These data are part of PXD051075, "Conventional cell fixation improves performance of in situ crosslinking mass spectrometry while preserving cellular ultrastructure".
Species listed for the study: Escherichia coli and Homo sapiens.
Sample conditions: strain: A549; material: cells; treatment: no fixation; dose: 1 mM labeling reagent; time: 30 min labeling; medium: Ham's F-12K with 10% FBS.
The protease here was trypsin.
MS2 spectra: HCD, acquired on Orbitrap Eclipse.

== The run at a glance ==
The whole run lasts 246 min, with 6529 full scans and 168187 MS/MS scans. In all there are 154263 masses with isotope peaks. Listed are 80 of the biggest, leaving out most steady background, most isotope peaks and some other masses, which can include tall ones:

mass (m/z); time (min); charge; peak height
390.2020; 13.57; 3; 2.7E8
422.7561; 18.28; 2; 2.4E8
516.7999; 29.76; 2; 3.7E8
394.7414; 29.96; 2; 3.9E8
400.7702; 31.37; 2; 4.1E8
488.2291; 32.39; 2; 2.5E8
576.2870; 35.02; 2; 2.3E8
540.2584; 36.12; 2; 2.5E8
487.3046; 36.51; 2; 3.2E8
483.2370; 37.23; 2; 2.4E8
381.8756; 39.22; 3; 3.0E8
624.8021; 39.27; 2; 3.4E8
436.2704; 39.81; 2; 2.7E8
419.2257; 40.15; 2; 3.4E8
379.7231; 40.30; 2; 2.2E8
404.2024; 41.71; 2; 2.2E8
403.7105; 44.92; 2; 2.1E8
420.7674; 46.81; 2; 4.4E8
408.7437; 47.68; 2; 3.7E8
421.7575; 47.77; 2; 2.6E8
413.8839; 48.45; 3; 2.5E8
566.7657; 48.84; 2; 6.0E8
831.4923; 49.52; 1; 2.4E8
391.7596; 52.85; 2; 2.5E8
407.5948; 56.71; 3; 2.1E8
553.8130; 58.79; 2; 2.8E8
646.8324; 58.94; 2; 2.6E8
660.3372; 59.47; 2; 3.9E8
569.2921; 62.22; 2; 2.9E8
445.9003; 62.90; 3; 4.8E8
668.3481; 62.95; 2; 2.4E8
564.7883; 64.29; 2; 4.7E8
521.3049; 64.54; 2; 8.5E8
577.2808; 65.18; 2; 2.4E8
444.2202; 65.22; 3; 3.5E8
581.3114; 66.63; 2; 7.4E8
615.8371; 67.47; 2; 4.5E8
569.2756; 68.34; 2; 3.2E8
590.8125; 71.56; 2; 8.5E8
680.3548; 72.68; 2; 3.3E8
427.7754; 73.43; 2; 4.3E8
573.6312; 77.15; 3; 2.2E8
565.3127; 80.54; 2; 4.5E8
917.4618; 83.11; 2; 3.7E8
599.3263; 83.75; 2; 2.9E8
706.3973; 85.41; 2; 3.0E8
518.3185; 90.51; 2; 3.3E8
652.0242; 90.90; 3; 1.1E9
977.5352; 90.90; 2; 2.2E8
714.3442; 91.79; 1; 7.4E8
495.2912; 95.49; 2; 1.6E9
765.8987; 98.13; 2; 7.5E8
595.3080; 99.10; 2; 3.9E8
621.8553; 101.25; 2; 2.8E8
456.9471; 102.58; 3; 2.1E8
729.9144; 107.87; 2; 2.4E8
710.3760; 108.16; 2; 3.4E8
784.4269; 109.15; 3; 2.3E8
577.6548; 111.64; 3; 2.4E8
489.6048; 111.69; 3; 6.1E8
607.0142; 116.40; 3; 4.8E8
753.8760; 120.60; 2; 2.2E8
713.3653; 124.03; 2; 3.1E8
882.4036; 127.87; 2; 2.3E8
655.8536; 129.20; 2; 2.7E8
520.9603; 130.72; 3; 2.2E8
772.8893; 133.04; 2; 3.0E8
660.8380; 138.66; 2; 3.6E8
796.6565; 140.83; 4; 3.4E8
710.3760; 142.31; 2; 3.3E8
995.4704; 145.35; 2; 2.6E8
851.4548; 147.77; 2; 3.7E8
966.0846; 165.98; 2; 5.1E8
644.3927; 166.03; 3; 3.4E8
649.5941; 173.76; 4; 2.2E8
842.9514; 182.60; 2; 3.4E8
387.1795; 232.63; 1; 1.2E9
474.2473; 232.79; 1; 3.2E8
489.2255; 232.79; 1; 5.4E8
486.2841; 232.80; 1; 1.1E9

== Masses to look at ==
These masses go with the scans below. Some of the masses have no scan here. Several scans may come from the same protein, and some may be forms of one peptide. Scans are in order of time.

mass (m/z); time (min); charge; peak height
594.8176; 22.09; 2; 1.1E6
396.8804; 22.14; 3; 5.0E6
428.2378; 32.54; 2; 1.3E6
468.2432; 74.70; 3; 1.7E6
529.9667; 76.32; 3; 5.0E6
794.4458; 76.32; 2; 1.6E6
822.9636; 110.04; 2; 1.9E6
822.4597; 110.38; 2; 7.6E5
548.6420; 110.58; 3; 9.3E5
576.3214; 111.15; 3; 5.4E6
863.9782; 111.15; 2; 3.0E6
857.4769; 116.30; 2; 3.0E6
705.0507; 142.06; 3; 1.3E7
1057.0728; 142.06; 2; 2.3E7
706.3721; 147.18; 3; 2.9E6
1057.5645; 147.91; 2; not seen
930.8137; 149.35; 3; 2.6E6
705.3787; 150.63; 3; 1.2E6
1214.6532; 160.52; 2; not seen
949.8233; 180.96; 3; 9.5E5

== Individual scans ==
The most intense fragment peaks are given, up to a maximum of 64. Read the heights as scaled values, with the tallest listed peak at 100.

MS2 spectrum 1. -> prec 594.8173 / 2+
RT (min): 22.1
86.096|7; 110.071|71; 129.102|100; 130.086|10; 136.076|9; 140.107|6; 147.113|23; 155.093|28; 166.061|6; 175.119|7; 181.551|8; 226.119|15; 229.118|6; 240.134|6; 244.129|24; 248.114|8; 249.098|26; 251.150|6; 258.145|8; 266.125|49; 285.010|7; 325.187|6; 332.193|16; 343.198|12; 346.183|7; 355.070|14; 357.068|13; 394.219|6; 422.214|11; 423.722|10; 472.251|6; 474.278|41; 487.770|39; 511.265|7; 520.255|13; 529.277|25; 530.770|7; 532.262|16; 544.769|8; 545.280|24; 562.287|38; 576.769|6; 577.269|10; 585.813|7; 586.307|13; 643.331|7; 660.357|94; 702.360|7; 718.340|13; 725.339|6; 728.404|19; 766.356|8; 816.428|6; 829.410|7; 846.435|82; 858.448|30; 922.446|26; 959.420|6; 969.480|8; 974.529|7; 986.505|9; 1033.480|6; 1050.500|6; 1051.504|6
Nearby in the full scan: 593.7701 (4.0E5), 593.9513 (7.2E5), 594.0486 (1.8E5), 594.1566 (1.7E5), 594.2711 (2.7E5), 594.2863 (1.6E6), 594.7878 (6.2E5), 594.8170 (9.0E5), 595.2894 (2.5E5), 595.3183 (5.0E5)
Peptide matches:
1. VDKWWGNRK 0.99
Matched peaks: {"y1-18": 129.102, "y1-17": 130.086, "y1": 147.113, "b3-18": 325.187, "b3": 343.198, "y6^2": 423.722, "y4": 474.278, "y7^2": 487.770, "b4-18": 511.265, "b4": 529.277, "y8^2": 545.280, "precursor-18^2": 585.813, "precursor-17^2": 586.307, "y5-17": 643.331, "y5": 660.357, "y6-17": 829.410, "y6": 846.435, "y7": 974.529}

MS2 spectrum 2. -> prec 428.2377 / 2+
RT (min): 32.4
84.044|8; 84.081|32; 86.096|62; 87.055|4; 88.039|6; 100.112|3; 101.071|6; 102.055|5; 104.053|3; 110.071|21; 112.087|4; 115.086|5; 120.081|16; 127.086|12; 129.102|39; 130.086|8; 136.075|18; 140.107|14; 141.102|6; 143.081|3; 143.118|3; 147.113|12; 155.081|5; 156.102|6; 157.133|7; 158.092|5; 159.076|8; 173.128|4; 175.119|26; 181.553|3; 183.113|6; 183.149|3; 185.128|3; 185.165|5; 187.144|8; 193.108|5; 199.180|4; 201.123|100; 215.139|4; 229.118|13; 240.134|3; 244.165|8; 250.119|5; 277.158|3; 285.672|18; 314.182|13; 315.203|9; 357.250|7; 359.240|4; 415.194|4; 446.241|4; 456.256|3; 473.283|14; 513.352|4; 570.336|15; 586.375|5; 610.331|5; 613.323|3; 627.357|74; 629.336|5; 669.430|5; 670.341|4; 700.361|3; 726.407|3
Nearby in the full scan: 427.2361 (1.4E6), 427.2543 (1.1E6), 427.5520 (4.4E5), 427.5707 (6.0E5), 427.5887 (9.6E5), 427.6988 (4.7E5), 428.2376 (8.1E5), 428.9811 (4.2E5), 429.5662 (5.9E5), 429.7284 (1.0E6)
Peptide matches:
1. DIGPNK(prop)R 0.90
Matched peaks: {"imm L/I": 86.096, "imm N": 87.055, "a1": 88.039, "imm R-17": 112.087, "int. GP-28": 127.086, "int. GP": 155.081, "y1-17": 158.092, "y1": 175.119, "a2": 201.123, "b2": 229.118, "y4-17^2": 277.158, "y4^2": 285.672, "y5^2": 314.182, "y2": 359.240, "y3-17": 456.256, "y3": 473.283, "y4": 570.336, "y5-17": 610.331, "y5": 627.357}

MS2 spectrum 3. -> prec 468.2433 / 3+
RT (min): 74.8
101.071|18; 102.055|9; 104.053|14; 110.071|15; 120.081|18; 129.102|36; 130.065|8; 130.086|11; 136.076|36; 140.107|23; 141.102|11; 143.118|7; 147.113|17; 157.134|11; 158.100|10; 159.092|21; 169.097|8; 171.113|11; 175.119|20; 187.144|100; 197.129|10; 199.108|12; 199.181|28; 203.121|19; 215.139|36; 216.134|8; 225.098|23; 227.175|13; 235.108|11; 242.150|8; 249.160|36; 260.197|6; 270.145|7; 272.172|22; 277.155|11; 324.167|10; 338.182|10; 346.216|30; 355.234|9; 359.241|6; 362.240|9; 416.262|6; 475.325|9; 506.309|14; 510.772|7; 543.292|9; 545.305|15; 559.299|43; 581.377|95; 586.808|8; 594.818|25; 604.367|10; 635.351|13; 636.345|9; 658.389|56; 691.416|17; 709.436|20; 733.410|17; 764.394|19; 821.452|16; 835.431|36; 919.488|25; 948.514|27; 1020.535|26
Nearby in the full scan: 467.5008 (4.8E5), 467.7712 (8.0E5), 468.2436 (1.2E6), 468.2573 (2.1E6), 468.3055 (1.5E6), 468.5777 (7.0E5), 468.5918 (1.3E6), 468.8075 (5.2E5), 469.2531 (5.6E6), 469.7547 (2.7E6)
Peptide matches:
1. MVSHLAEEFK(prop)R 0.90
Matched peaks: {"imm E": 102.055, "imm M": 104.053, "imm H": 110.071, "imm F": 120.081, "y1": 175.119, "a2": 203.121, "y2": 359.241, "y3": 506.309, "y8^2": 543.292, "y9^2": 586.808, "y4": 635.351, "y10^2": 636.345, "y5": 764.394, "y6": 835.431, "y7": 948.514}

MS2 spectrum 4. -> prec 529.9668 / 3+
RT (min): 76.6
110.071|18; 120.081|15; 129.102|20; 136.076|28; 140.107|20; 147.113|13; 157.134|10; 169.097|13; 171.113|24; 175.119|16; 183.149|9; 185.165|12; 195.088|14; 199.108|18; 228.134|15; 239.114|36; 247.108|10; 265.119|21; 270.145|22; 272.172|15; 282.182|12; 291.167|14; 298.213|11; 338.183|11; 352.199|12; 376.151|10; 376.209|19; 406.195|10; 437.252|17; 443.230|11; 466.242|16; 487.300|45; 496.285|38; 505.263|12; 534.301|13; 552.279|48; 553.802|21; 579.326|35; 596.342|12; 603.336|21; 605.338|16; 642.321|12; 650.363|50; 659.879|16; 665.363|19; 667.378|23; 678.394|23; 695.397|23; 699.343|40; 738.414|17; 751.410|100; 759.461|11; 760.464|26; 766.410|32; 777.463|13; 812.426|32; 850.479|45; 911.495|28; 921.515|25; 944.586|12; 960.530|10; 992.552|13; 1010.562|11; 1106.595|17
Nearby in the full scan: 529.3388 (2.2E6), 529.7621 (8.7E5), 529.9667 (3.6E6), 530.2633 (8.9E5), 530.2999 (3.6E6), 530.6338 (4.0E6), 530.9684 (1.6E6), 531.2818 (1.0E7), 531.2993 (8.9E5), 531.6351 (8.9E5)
Peptide matches:
1. TPALVNAAVTYSKPR 0.99
Matched peaks: {"imm Y": 136.076, "int. PA": 169.097, "a2": 171.113, "y1": 175.119, "b2": 199.108, "int. TY-18": 247.108, "int. TY": 265.119, "b3": 270.145, "y2": 272.172, "int. PAL": 282.182, "y6^2": 376.209, "y4": 487.300, "y14^3": 496.285, "y10^2": 553.802, "b6": 596.342, "y11^2": 603.336, "y5": 650.363, "y12^2": 659.879, "b7": 667.378, "y13^2": 695.397, "b8": 738.414, "y6": 751.410, "y7": 850.479, "y8": 921.515, "y9": 992.552, "y10": 1106.595}
Probable second peptide in the scan: EYTLDVYR (2+), giving y2 338.183, y3 437.252, y4 552.279, y5 665.363, y6 766.410

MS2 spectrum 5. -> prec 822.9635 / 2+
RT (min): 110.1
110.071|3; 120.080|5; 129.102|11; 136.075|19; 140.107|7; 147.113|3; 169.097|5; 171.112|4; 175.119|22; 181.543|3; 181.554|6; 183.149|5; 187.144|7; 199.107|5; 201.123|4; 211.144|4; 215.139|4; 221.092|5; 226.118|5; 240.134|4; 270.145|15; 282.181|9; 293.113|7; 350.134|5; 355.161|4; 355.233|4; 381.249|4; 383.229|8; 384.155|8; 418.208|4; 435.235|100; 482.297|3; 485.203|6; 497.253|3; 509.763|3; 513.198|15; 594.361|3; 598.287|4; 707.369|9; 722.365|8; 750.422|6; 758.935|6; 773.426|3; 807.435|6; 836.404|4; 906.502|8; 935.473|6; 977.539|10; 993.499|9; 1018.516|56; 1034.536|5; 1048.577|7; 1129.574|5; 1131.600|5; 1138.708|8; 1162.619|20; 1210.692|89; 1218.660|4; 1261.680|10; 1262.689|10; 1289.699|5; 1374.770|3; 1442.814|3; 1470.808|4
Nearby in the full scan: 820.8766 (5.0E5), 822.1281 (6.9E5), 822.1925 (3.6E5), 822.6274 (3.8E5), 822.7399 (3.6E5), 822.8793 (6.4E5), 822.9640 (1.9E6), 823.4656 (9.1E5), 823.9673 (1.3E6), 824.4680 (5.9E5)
Peptide matches:
1. TPALVNAAVTYSK(prop)PR picked at isotope +1 0.90
Matched peaks: {"imm Y": 136.075, "a2": 171.112, "y1": 175.119, "b2": 199.107, "b3": 270.145, "int. PAL": 282.181, "a4": 355.233, "int. PALV": 381.249, "b4": 383.229, "b5": 482.297, "y6": 807.435, "y7": 906.502, "y8": 977.539, "y9": 1048.577, "y10": 1162.619, "y11": 1261.680, "y11 M+1": 1262.689, "y12": 1374.770}

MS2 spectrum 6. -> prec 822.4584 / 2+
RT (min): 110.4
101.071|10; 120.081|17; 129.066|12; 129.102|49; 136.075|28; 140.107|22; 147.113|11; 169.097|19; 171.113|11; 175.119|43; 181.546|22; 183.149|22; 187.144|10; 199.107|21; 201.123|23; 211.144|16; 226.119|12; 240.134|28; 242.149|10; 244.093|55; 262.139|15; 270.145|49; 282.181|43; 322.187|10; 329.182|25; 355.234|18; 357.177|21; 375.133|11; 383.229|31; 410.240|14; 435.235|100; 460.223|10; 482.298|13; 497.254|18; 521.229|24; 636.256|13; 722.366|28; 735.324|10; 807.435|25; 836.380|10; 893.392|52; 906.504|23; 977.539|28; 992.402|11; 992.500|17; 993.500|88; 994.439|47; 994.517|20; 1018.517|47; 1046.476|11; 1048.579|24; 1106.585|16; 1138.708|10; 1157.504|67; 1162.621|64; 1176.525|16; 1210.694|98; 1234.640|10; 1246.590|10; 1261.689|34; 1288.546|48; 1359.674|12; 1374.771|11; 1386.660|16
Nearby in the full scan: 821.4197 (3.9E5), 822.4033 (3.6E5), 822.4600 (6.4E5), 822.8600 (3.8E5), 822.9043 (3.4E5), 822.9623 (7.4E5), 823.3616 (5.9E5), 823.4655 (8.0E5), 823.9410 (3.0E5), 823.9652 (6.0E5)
Against scan 4, this peptide measures about 56.02 Da heavier. Shared peaks include scan 4's b2, b3 and y1. Shifted by that mass: that scan's y6 to 807.435, y7 to 906.504, y8 to 977.539, y9 to 1048.579, y10 to 1162.621.
Peptide matches:
1. TPALVNAAVTYSK(prop)PR 0.85
Matched peaks: {"imm Y": 136.075, "a2": 171.113, "y1": 175.119, "b2": 199.107, "a3": 242.149, "b3": 270.145, "int. PAL": 282.181, "a4": 355.234, "b4": 383.229, "b5": 482.298, "y6": 807.435, "y7": 906.504, "y8": 977.539, "y9": 1048.579, "y10": 1162.621, "y11": 1261.689, "y12": 1374.771}

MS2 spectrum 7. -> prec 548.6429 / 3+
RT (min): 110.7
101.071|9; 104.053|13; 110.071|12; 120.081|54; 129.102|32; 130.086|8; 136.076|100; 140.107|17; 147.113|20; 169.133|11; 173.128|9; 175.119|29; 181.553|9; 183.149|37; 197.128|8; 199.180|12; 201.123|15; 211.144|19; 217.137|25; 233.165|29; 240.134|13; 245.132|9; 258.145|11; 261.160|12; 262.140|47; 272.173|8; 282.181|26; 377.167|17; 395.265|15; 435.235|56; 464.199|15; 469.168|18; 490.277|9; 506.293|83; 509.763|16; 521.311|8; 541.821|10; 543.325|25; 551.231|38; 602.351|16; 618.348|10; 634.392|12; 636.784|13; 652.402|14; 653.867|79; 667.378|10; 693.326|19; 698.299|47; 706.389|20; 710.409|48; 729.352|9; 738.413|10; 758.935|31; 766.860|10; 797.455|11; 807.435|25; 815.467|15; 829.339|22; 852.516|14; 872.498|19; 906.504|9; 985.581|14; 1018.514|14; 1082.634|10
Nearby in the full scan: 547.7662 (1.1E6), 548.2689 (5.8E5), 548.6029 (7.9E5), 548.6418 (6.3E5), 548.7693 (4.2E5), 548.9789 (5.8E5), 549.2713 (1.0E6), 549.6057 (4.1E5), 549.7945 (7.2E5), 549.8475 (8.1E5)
The same neutral mass as scan 6, in a different charge state and at about the same time. Recurring here: that scan's y1, y6 and y7.
Peptide matches:
1. TPALVNAAVTYSK(prop)PR 0.75
Matched peaks: {"imm Y": 136.076, "y1": 175.119, "y2": 272.173, "y4": 543.325, "b7": 667.378, "y5": 706.389, "b8": 738.413, "y6": 807.435, "y7": 906.504}

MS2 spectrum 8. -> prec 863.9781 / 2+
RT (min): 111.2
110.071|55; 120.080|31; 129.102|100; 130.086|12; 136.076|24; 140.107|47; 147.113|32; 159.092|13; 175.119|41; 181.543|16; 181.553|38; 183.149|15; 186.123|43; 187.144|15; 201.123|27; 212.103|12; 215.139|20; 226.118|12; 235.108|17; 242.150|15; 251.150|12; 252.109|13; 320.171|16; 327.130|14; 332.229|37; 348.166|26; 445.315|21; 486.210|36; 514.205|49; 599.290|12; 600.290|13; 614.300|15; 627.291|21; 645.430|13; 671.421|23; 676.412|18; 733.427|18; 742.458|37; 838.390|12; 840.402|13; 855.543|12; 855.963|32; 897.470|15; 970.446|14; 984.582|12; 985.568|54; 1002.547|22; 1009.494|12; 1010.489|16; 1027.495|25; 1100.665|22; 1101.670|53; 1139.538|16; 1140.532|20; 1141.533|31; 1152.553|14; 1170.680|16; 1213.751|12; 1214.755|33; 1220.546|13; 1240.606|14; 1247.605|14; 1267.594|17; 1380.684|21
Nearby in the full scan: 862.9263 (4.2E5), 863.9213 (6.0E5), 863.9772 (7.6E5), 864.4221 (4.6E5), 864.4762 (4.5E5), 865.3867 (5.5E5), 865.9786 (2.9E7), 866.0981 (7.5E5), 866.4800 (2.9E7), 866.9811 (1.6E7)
Peptide matches:
1. DFNHINVELSLLGKK 0.99
Matched peaks: {"imm H": 110.071, "imm F": 120.080, "y1-18": 129.102, "y1-17": 130.086, "y1": 147.113, "a2": 235.108, "y3": 332.229, "y4": 445.315, "a4": 486.210, "b4": 514.205, "a5": 599.290, "b5": 627.291, "y6": 645.430, "b7": 840.402, "y10": 1100.665, "y11": 1213.751}

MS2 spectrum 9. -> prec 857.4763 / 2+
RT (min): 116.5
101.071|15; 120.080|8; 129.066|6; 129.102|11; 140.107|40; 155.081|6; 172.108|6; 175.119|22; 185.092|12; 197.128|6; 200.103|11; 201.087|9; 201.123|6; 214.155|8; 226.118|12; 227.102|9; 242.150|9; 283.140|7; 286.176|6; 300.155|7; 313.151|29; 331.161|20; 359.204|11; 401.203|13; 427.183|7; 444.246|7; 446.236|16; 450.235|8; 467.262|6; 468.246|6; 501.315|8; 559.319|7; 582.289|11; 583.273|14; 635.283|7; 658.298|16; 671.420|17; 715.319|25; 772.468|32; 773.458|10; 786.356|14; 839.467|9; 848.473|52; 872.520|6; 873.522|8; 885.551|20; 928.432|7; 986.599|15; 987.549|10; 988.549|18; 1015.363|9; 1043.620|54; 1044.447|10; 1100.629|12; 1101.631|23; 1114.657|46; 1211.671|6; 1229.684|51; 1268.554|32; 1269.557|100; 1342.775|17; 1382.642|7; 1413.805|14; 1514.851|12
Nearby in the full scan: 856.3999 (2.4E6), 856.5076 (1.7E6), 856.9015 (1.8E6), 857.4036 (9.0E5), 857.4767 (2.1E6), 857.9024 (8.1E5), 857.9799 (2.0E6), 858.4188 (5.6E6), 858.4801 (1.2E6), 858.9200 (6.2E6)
Peptide matches:
1. QATK(prop)DAGTITGLNVLR 0.90
Matched peaks: {"a1": 101.071, "int. AG": 129.066, "a2": 172.108, "y1": 175.119, "b2": 200.103, "b3-18": 283.140, "int. TK(prop)": 286.176, "int. K(prop)D": 300.155, "int. TK(prop)D": 401.203, "b4-18": 467.262, "b4-17": 468.246, "y4": 501.315, "b5-18": 582.289, "b5-17": 583.273, "y6": 671.420, "y7": 772.468, "precursor-18^2": 848.473, "y8": 885.551, "y9": 986.599, "y10": 1043.620, "y11": 1114.657, "y12-18": 1211.671, "y12": 1229.684, "y13": 1413.805, "y14": 1514.851}

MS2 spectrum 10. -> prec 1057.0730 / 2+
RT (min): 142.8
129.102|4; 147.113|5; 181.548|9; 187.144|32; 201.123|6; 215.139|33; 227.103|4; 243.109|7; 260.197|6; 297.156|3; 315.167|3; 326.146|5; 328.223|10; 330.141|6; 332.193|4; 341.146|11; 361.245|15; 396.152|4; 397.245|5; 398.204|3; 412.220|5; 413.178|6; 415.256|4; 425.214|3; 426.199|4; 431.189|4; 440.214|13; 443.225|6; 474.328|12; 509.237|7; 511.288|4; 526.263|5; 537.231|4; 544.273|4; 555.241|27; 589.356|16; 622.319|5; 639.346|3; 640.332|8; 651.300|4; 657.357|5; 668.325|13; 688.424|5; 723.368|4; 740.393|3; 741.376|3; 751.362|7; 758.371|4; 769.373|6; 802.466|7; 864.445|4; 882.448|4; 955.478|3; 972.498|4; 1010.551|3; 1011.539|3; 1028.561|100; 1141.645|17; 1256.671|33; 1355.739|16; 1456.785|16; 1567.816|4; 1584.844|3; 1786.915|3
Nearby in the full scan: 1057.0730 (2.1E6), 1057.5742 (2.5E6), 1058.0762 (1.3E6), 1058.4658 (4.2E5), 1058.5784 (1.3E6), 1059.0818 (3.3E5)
Peptide matches:
1. TILSNQTVDIPENVDITLK 0.99
Matched peaks: {"y1-18": 129.102, "y1": 147.113, "a2": 187.144, "int. LS": 201.123, "b2": 215.139, "int. PE": 227.103, "int. NQ": 243.109, "y2": 260.197, "int. LSN-18": 297.156, "int. LSN": 315.167, "b3": 328.223, "int. SNQ": 330.141, "int. PEN": 341.146, "y3": 361.245, "b4-18": 397.245, "b4": 415.256, "int. SNQT": 431.189, "int. PENV": 440.214, "int. LSNQ": 443.225, "y4": 474.328, "b5-18": 511.288, "int. PENVD": 555.241, "y5": 589.356, "b6-18": 639.346, "b6-17": 640.332, "b6": 657.357, "int. PENVDI": 668.325, "y6": 688.424, "b7-18": 740.393, "b7-17": 741.376, "y7": 802.466, "b9-17": 955.478, "b9": 972.498, "y9-18": 1010.551, "y9-17": 1011.539, "y9": 1028.561, "y10": 1141.645, "y11": 1256.671, "y12": 1355.739, "y13": 1456.785, "y14-17": 1567.816, "y14": 1584.844}

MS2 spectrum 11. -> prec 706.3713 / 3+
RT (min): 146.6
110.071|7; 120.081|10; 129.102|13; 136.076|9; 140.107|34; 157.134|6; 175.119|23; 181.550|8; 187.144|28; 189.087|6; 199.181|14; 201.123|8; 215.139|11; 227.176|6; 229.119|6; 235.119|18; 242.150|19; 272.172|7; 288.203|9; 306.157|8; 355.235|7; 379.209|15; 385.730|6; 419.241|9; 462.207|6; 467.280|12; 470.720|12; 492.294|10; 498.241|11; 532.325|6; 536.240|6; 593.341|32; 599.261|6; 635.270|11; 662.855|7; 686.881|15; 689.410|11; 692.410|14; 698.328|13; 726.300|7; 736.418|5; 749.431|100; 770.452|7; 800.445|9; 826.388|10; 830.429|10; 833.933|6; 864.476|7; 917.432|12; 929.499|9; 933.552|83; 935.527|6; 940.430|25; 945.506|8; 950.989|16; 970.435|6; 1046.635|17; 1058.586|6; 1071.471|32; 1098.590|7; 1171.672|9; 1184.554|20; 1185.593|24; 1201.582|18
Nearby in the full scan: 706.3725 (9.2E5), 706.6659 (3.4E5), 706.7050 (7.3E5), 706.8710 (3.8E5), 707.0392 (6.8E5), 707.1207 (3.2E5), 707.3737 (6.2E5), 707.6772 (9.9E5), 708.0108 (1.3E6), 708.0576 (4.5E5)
Peptide matches:
1. TIC(cam)SHVQNMIK(prop)GVTLGFR 0.90
Matched peaks: {"imm H": 110.071, "imm F": 120.081, "y1": 175.119, "a2": 187.144, "int. VT": 201.123, "b2": 215.139, "int. K(prop)G": 242.150, "int. IK(prop)G": 355.235, "y3": 379.209, "b4": 462.207, "y8^2": 467.280, "b8^2": 470.720, "y4": 492.294, "b9^2": 536.240, "y5": 593.341, "b5": 599.261, "y6": 692.410, "b6": 698.328, "y7": 749.431, "b7": 826.388, "y8": 933.552, "b8": 940.430, "y9": 1046.635, "b9": 1071.471, "b10": 1184.554}

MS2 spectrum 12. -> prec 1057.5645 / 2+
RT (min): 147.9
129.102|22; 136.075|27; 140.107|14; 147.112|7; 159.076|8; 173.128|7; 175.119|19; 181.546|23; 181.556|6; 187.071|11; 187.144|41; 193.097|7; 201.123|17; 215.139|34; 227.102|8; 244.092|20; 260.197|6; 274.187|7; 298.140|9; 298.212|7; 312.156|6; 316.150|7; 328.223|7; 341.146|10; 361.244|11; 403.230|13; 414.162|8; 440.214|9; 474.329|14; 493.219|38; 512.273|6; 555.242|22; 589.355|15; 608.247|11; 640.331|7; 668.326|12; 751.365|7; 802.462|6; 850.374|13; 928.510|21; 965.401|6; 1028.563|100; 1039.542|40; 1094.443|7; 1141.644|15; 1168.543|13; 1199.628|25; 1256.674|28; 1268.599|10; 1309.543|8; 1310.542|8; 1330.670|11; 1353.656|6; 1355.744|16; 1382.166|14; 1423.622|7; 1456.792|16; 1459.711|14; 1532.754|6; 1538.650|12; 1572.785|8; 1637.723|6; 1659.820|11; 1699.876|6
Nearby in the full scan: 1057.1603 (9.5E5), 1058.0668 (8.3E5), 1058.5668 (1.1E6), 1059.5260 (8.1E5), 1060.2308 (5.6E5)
Compared with scan 10, this peptide measures about 0.98 Da heavier. Shared peaks include that scan's y4, y5, y7, y9, y10, y11, y12 and y13.
Peptide matches:
1. TILSN(deam)QTVDIPENVDITLK 0.95
Matched peaks: {"y1-18": 129.102, "y1": 147.112, "a2": 187.144, "b2": 215.139, "y2": 260.197, "int. LSN(deam)-18": 298.140, "int. LSN(deam)": 316.150, "b3": 328.223, "int. PEN": 341.146, "y3": 361.244, "int. PENV": 440.214, "y4": 474.329, "b5-18": 512.273, "int. PENVD": 555.242, "y5": 589.355, "b6-18": 640.331, "int. PENVDI": 668.326, "y7": 802.462, "y9": 1028.563, "y10": 1141.644, "y11": 1256.674, "y12": 1355.744, "y13": 1456.792, "y15": 1699.876}

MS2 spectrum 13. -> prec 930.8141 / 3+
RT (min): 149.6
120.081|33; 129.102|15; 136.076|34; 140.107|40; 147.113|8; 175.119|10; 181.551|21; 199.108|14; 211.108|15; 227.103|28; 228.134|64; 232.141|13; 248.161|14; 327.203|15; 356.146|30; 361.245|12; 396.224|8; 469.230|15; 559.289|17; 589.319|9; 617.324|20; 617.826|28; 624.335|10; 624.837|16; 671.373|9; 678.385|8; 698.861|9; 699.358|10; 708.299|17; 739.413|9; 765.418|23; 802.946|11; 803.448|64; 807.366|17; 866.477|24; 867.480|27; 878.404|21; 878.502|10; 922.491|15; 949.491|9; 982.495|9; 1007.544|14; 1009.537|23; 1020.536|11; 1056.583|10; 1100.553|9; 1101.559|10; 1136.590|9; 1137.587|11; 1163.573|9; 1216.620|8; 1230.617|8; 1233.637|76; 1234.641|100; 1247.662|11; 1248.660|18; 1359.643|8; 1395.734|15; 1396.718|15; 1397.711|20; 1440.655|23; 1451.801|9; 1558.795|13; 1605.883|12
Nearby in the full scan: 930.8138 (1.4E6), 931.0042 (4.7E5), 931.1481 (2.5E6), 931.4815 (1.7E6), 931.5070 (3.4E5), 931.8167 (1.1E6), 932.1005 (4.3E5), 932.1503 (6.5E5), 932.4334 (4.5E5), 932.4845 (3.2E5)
Peptide matches:
1. VQVEYKGETKTFFPEEISSMVLTK 0.99
Matched peaks: {"imm F": 120.081, "y1-18": 129.102, "imm Y": 136.076, "y1": 147.113, "b2-17": 211.108, "b2": 228.134, "y2": 248.161, "b3": 327.203, "int. PEE": 356.146, "y3": 361.245, "int. PEEI": 469.230, "y11^2": 617.324, "y11^2 M+1": 617.826, "y6": 678.385, "y7": 765.418, "y8": 878.502, "y9": 1007.544, "b19^2": 1100.553, "y10": 1136.590, "y10 M+1": 1137.587, "y11-17": 1216.620, "y11": 1233.637, "y11 M+1": 1234.641}

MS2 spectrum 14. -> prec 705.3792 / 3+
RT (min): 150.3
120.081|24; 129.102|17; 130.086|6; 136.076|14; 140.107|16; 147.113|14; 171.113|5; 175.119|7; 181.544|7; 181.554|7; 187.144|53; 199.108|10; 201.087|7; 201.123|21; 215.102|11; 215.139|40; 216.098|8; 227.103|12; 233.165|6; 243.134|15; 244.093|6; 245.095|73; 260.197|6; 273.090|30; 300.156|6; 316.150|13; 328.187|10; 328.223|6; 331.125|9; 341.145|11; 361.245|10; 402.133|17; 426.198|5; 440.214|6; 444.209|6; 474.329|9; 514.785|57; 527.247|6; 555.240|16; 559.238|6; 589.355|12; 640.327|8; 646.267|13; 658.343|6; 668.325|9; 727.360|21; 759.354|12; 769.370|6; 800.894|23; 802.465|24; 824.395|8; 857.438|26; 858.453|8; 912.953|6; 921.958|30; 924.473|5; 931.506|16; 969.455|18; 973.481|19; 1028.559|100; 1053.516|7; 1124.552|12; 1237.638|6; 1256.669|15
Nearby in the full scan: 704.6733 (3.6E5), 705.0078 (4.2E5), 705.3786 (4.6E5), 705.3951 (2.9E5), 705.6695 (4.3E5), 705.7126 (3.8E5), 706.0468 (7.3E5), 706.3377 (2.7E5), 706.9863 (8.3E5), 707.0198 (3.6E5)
Same neutral mass as scan 12, at another charge, but 2 min later. Recurring here: that scan's y1, y2, y3, y4, y5, y7, y9 and y11.
Peptide matches:
1. TILSN(deam)QTVDIPENVDITLK 0.85
2. TILSNQ(deam)TVDIPENVDITLK 0.15
Matched peaks (best match): {"y1-18": 129.102, "y1-17": 130.086, "y1": 147.113, "a2": 187.144, "int. PE-28": 199.108, "int. LS": 201.123, "int. VD": 215.102, "b2": 215.139, "int. N(deam)Q-28": 216.098, "int. PE": 227.103, "int. N(deam)Q": 244.093, "y2": 260.197, "int. LSN(deam)": 316.150, "int. VDI": 328.187, "b3": 328.223, "int. SN(deam)Q": 331.125, "int. PEN": 341.145, "y3": 361.245, "int. PENV": 440.214, "int. LSN(deam)Q": 444.209, "y4": 474.329, "y9^2": 514.785, "int. PENVD": 555.240, "y5": 589.355, "b6-18": 640.327, "b6": 658.343, "int. PENVDI": 668.325, "y7": 802.465, "b8": 858.453, "y8": 931.506, "b9": 973.481, "y9": 1028.559, "y11": 1256.669}

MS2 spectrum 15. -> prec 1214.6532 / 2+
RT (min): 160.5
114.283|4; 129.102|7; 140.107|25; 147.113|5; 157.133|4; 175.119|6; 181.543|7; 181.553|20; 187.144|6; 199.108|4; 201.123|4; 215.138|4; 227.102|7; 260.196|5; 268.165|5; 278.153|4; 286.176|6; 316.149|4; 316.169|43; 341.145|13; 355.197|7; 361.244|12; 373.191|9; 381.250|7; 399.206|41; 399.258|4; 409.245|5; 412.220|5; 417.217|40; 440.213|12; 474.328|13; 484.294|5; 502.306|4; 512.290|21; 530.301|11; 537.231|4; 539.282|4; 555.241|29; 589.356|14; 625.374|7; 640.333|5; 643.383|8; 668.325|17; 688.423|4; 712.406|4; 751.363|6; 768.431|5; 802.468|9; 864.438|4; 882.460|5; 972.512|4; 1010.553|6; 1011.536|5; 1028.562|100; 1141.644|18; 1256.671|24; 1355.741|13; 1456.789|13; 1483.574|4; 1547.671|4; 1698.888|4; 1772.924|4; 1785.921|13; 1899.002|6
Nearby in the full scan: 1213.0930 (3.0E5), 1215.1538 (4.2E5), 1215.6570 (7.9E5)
Compared with scan 10, this peptide measures about 315.16 Da heavier. Shared peaks include scan 10's y5, y6, y7, y9, y10, y11, y12 and y13. Moved by the same mass: that scan's b2 to 530.301 (b4 here), b3 to 643.383 (b5 here), b6 to 972.512 (b8 here).
Peptide matches:
1. MK(prop)TILSNQTVDIPENVDITLK 0.90
Matched peaks: {"y1-18": 129.102, "y1": 147.113, "int. TI-28": 187.144, "int. PE-28": 199.108, "int. LS": 201.123, "int. TI": 215.138, "int. PE": 227.102, "y2": 260.196, "int. K(prop)T-18": 268.165, "int. K(prop)T": 286.176, "int. TVD": 316.149, "b2": 316.169, "int. PEN": 341.145, "y3": 361.244, "int. K(prop)TI-18": 381.250, "b3-18": 399.206, "int. K(prop)TI": 399.258, "b3": 417.217, "int. PENV": 440.213, "y4": 474.328, "a4": 502.306, "b4-18": 512.290, "b4": 530.301, "int. PENVD": 555.241, "y5": 589.356, "b5-18": 625.374, "b5": 643.383, "int. PENVDI": 668.325, "y6": 688.423, "b6-18": 712.406, "y7": 802.468, "b8": 972.512, "y9-18": 1010.553, "y9-17": 1011.536, "y9": 1028.562, "y10": 1141.644, "y11": 1256.671, "y12": 1355.741, "y13": 1456.789, "y15": 1698.888, "y16": 1785.921, "y17": 1899.002}

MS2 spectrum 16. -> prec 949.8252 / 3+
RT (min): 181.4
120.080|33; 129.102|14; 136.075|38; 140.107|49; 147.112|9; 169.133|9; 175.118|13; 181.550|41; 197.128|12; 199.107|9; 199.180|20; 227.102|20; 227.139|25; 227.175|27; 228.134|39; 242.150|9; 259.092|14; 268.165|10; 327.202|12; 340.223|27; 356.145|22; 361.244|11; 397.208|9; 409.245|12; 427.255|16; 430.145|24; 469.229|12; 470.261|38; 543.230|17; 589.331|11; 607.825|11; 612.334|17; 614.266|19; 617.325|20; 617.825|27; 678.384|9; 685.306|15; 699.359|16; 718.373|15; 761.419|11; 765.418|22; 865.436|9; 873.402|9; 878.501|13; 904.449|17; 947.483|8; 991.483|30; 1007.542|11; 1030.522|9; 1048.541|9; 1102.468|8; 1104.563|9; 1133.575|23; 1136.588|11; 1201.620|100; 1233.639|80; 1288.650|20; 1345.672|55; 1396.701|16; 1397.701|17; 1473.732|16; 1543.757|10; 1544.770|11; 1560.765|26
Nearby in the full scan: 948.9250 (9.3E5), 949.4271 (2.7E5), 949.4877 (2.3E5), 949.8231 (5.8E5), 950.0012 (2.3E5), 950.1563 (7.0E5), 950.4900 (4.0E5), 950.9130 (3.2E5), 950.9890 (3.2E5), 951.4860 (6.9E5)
Peptide matches:
1. VQVEYKGETK(prop)TFFPEEISSMVLTK picked at isotope +1 0.20
2. VQVEYK(prop)GETKTFFPEEISSMVLTK picked at isotope +1 0.15
Matched peaks (best match): {"imm F": 120.080, "y1-18": 129.102, "imm Y": 136.075, "y1": 147.112, "b2": 228.134, "b3": 327.202, "int. PEE": 356.145, "y3": 361.244, "int. PEEI": 469.229, "y11^2": 617.325, "y11^2 M+1": 617.825, "y6": 678.384, "y7": 765.418, "y8": 878.501, "y9": 1007.542, "y10": 1136.588, "y11": 1233.639}

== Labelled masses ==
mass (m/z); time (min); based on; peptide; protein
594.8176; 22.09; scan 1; VDKWWGNRK; RPL9
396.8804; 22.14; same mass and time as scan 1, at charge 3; VDKWWGNRK; RPL9
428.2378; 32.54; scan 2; DIGPNK(prop)R; HSPA2
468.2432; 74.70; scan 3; MVSHLAEEFK(prop)R; HSPA2
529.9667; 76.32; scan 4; TPALVNAAVTYSKPR; ATP5MG
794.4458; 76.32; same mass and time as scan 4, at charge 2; TPALVNAAVTYSKPR; ATP5MG
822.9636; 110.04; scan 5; TPALVNAAVTYSK(prop)PR picked at isotope +1; ATP5MG
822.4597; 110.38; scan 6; TPALVNAAVTYSK(prop)PR; ATP5MG
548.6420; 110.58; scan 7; TPALVNAAVTYSK(prop)PR (uncertain); ATP5MG, if the peptide is right
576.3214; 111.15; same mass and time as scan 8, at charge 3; DFNHINVELSLLGKK; RPL9
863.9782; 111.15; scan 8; DFNHINVELSLLGKK; RPL9
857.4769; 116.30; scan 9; QATK(prop)DAGTITGLNVLR; HSPA2
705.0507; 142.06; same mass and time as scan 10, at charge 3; TILSNQTVDIPENVDITLK; RPL9
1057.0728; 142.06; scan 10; TILSNQTVDIPENVDITLK; RPL9
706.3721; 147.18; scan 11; TIC(cam)SHVQNMIK(prop)GVTLGFR; RPL9
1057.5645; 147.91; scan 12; TILSN(deam)QTVDIPENVDITLK; RPL9
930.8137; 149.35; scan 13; VQVEYKGETKTFFPEEISSMVLTK; HSPA2
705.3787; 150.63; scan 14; TILSN(deam)QTVDIPENVDITLK (site uncertain); RPL9
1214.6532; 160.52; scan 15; MK(prop)TILSNQTVDIPENVDITLK; RPL9
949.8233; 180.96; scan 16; VQVEYKGETK(prop)TFFPEEISSMVLTK picked at isotope +1 (only a guess); HSPA2, if the peptide is right

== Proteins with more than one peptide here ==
- Scans 1, 8, 10, 11, 12, 14 and 15: 5 peptides of Large ribosomal subunit protein uL6 (RPL9, P32969). These scans cover residues 1-21, 37-51, 57-65 and 72-89 of its 192 residues.
- Scans 2, 3, 9 and 13: 4 peptides of Heat shock-related 70 kDa protein 2 (HSPA2, P54652). These scans cover residues 104-127, 157-172, 240-250 and 255-261 of its 639 residues. Scan 16 may belong here too.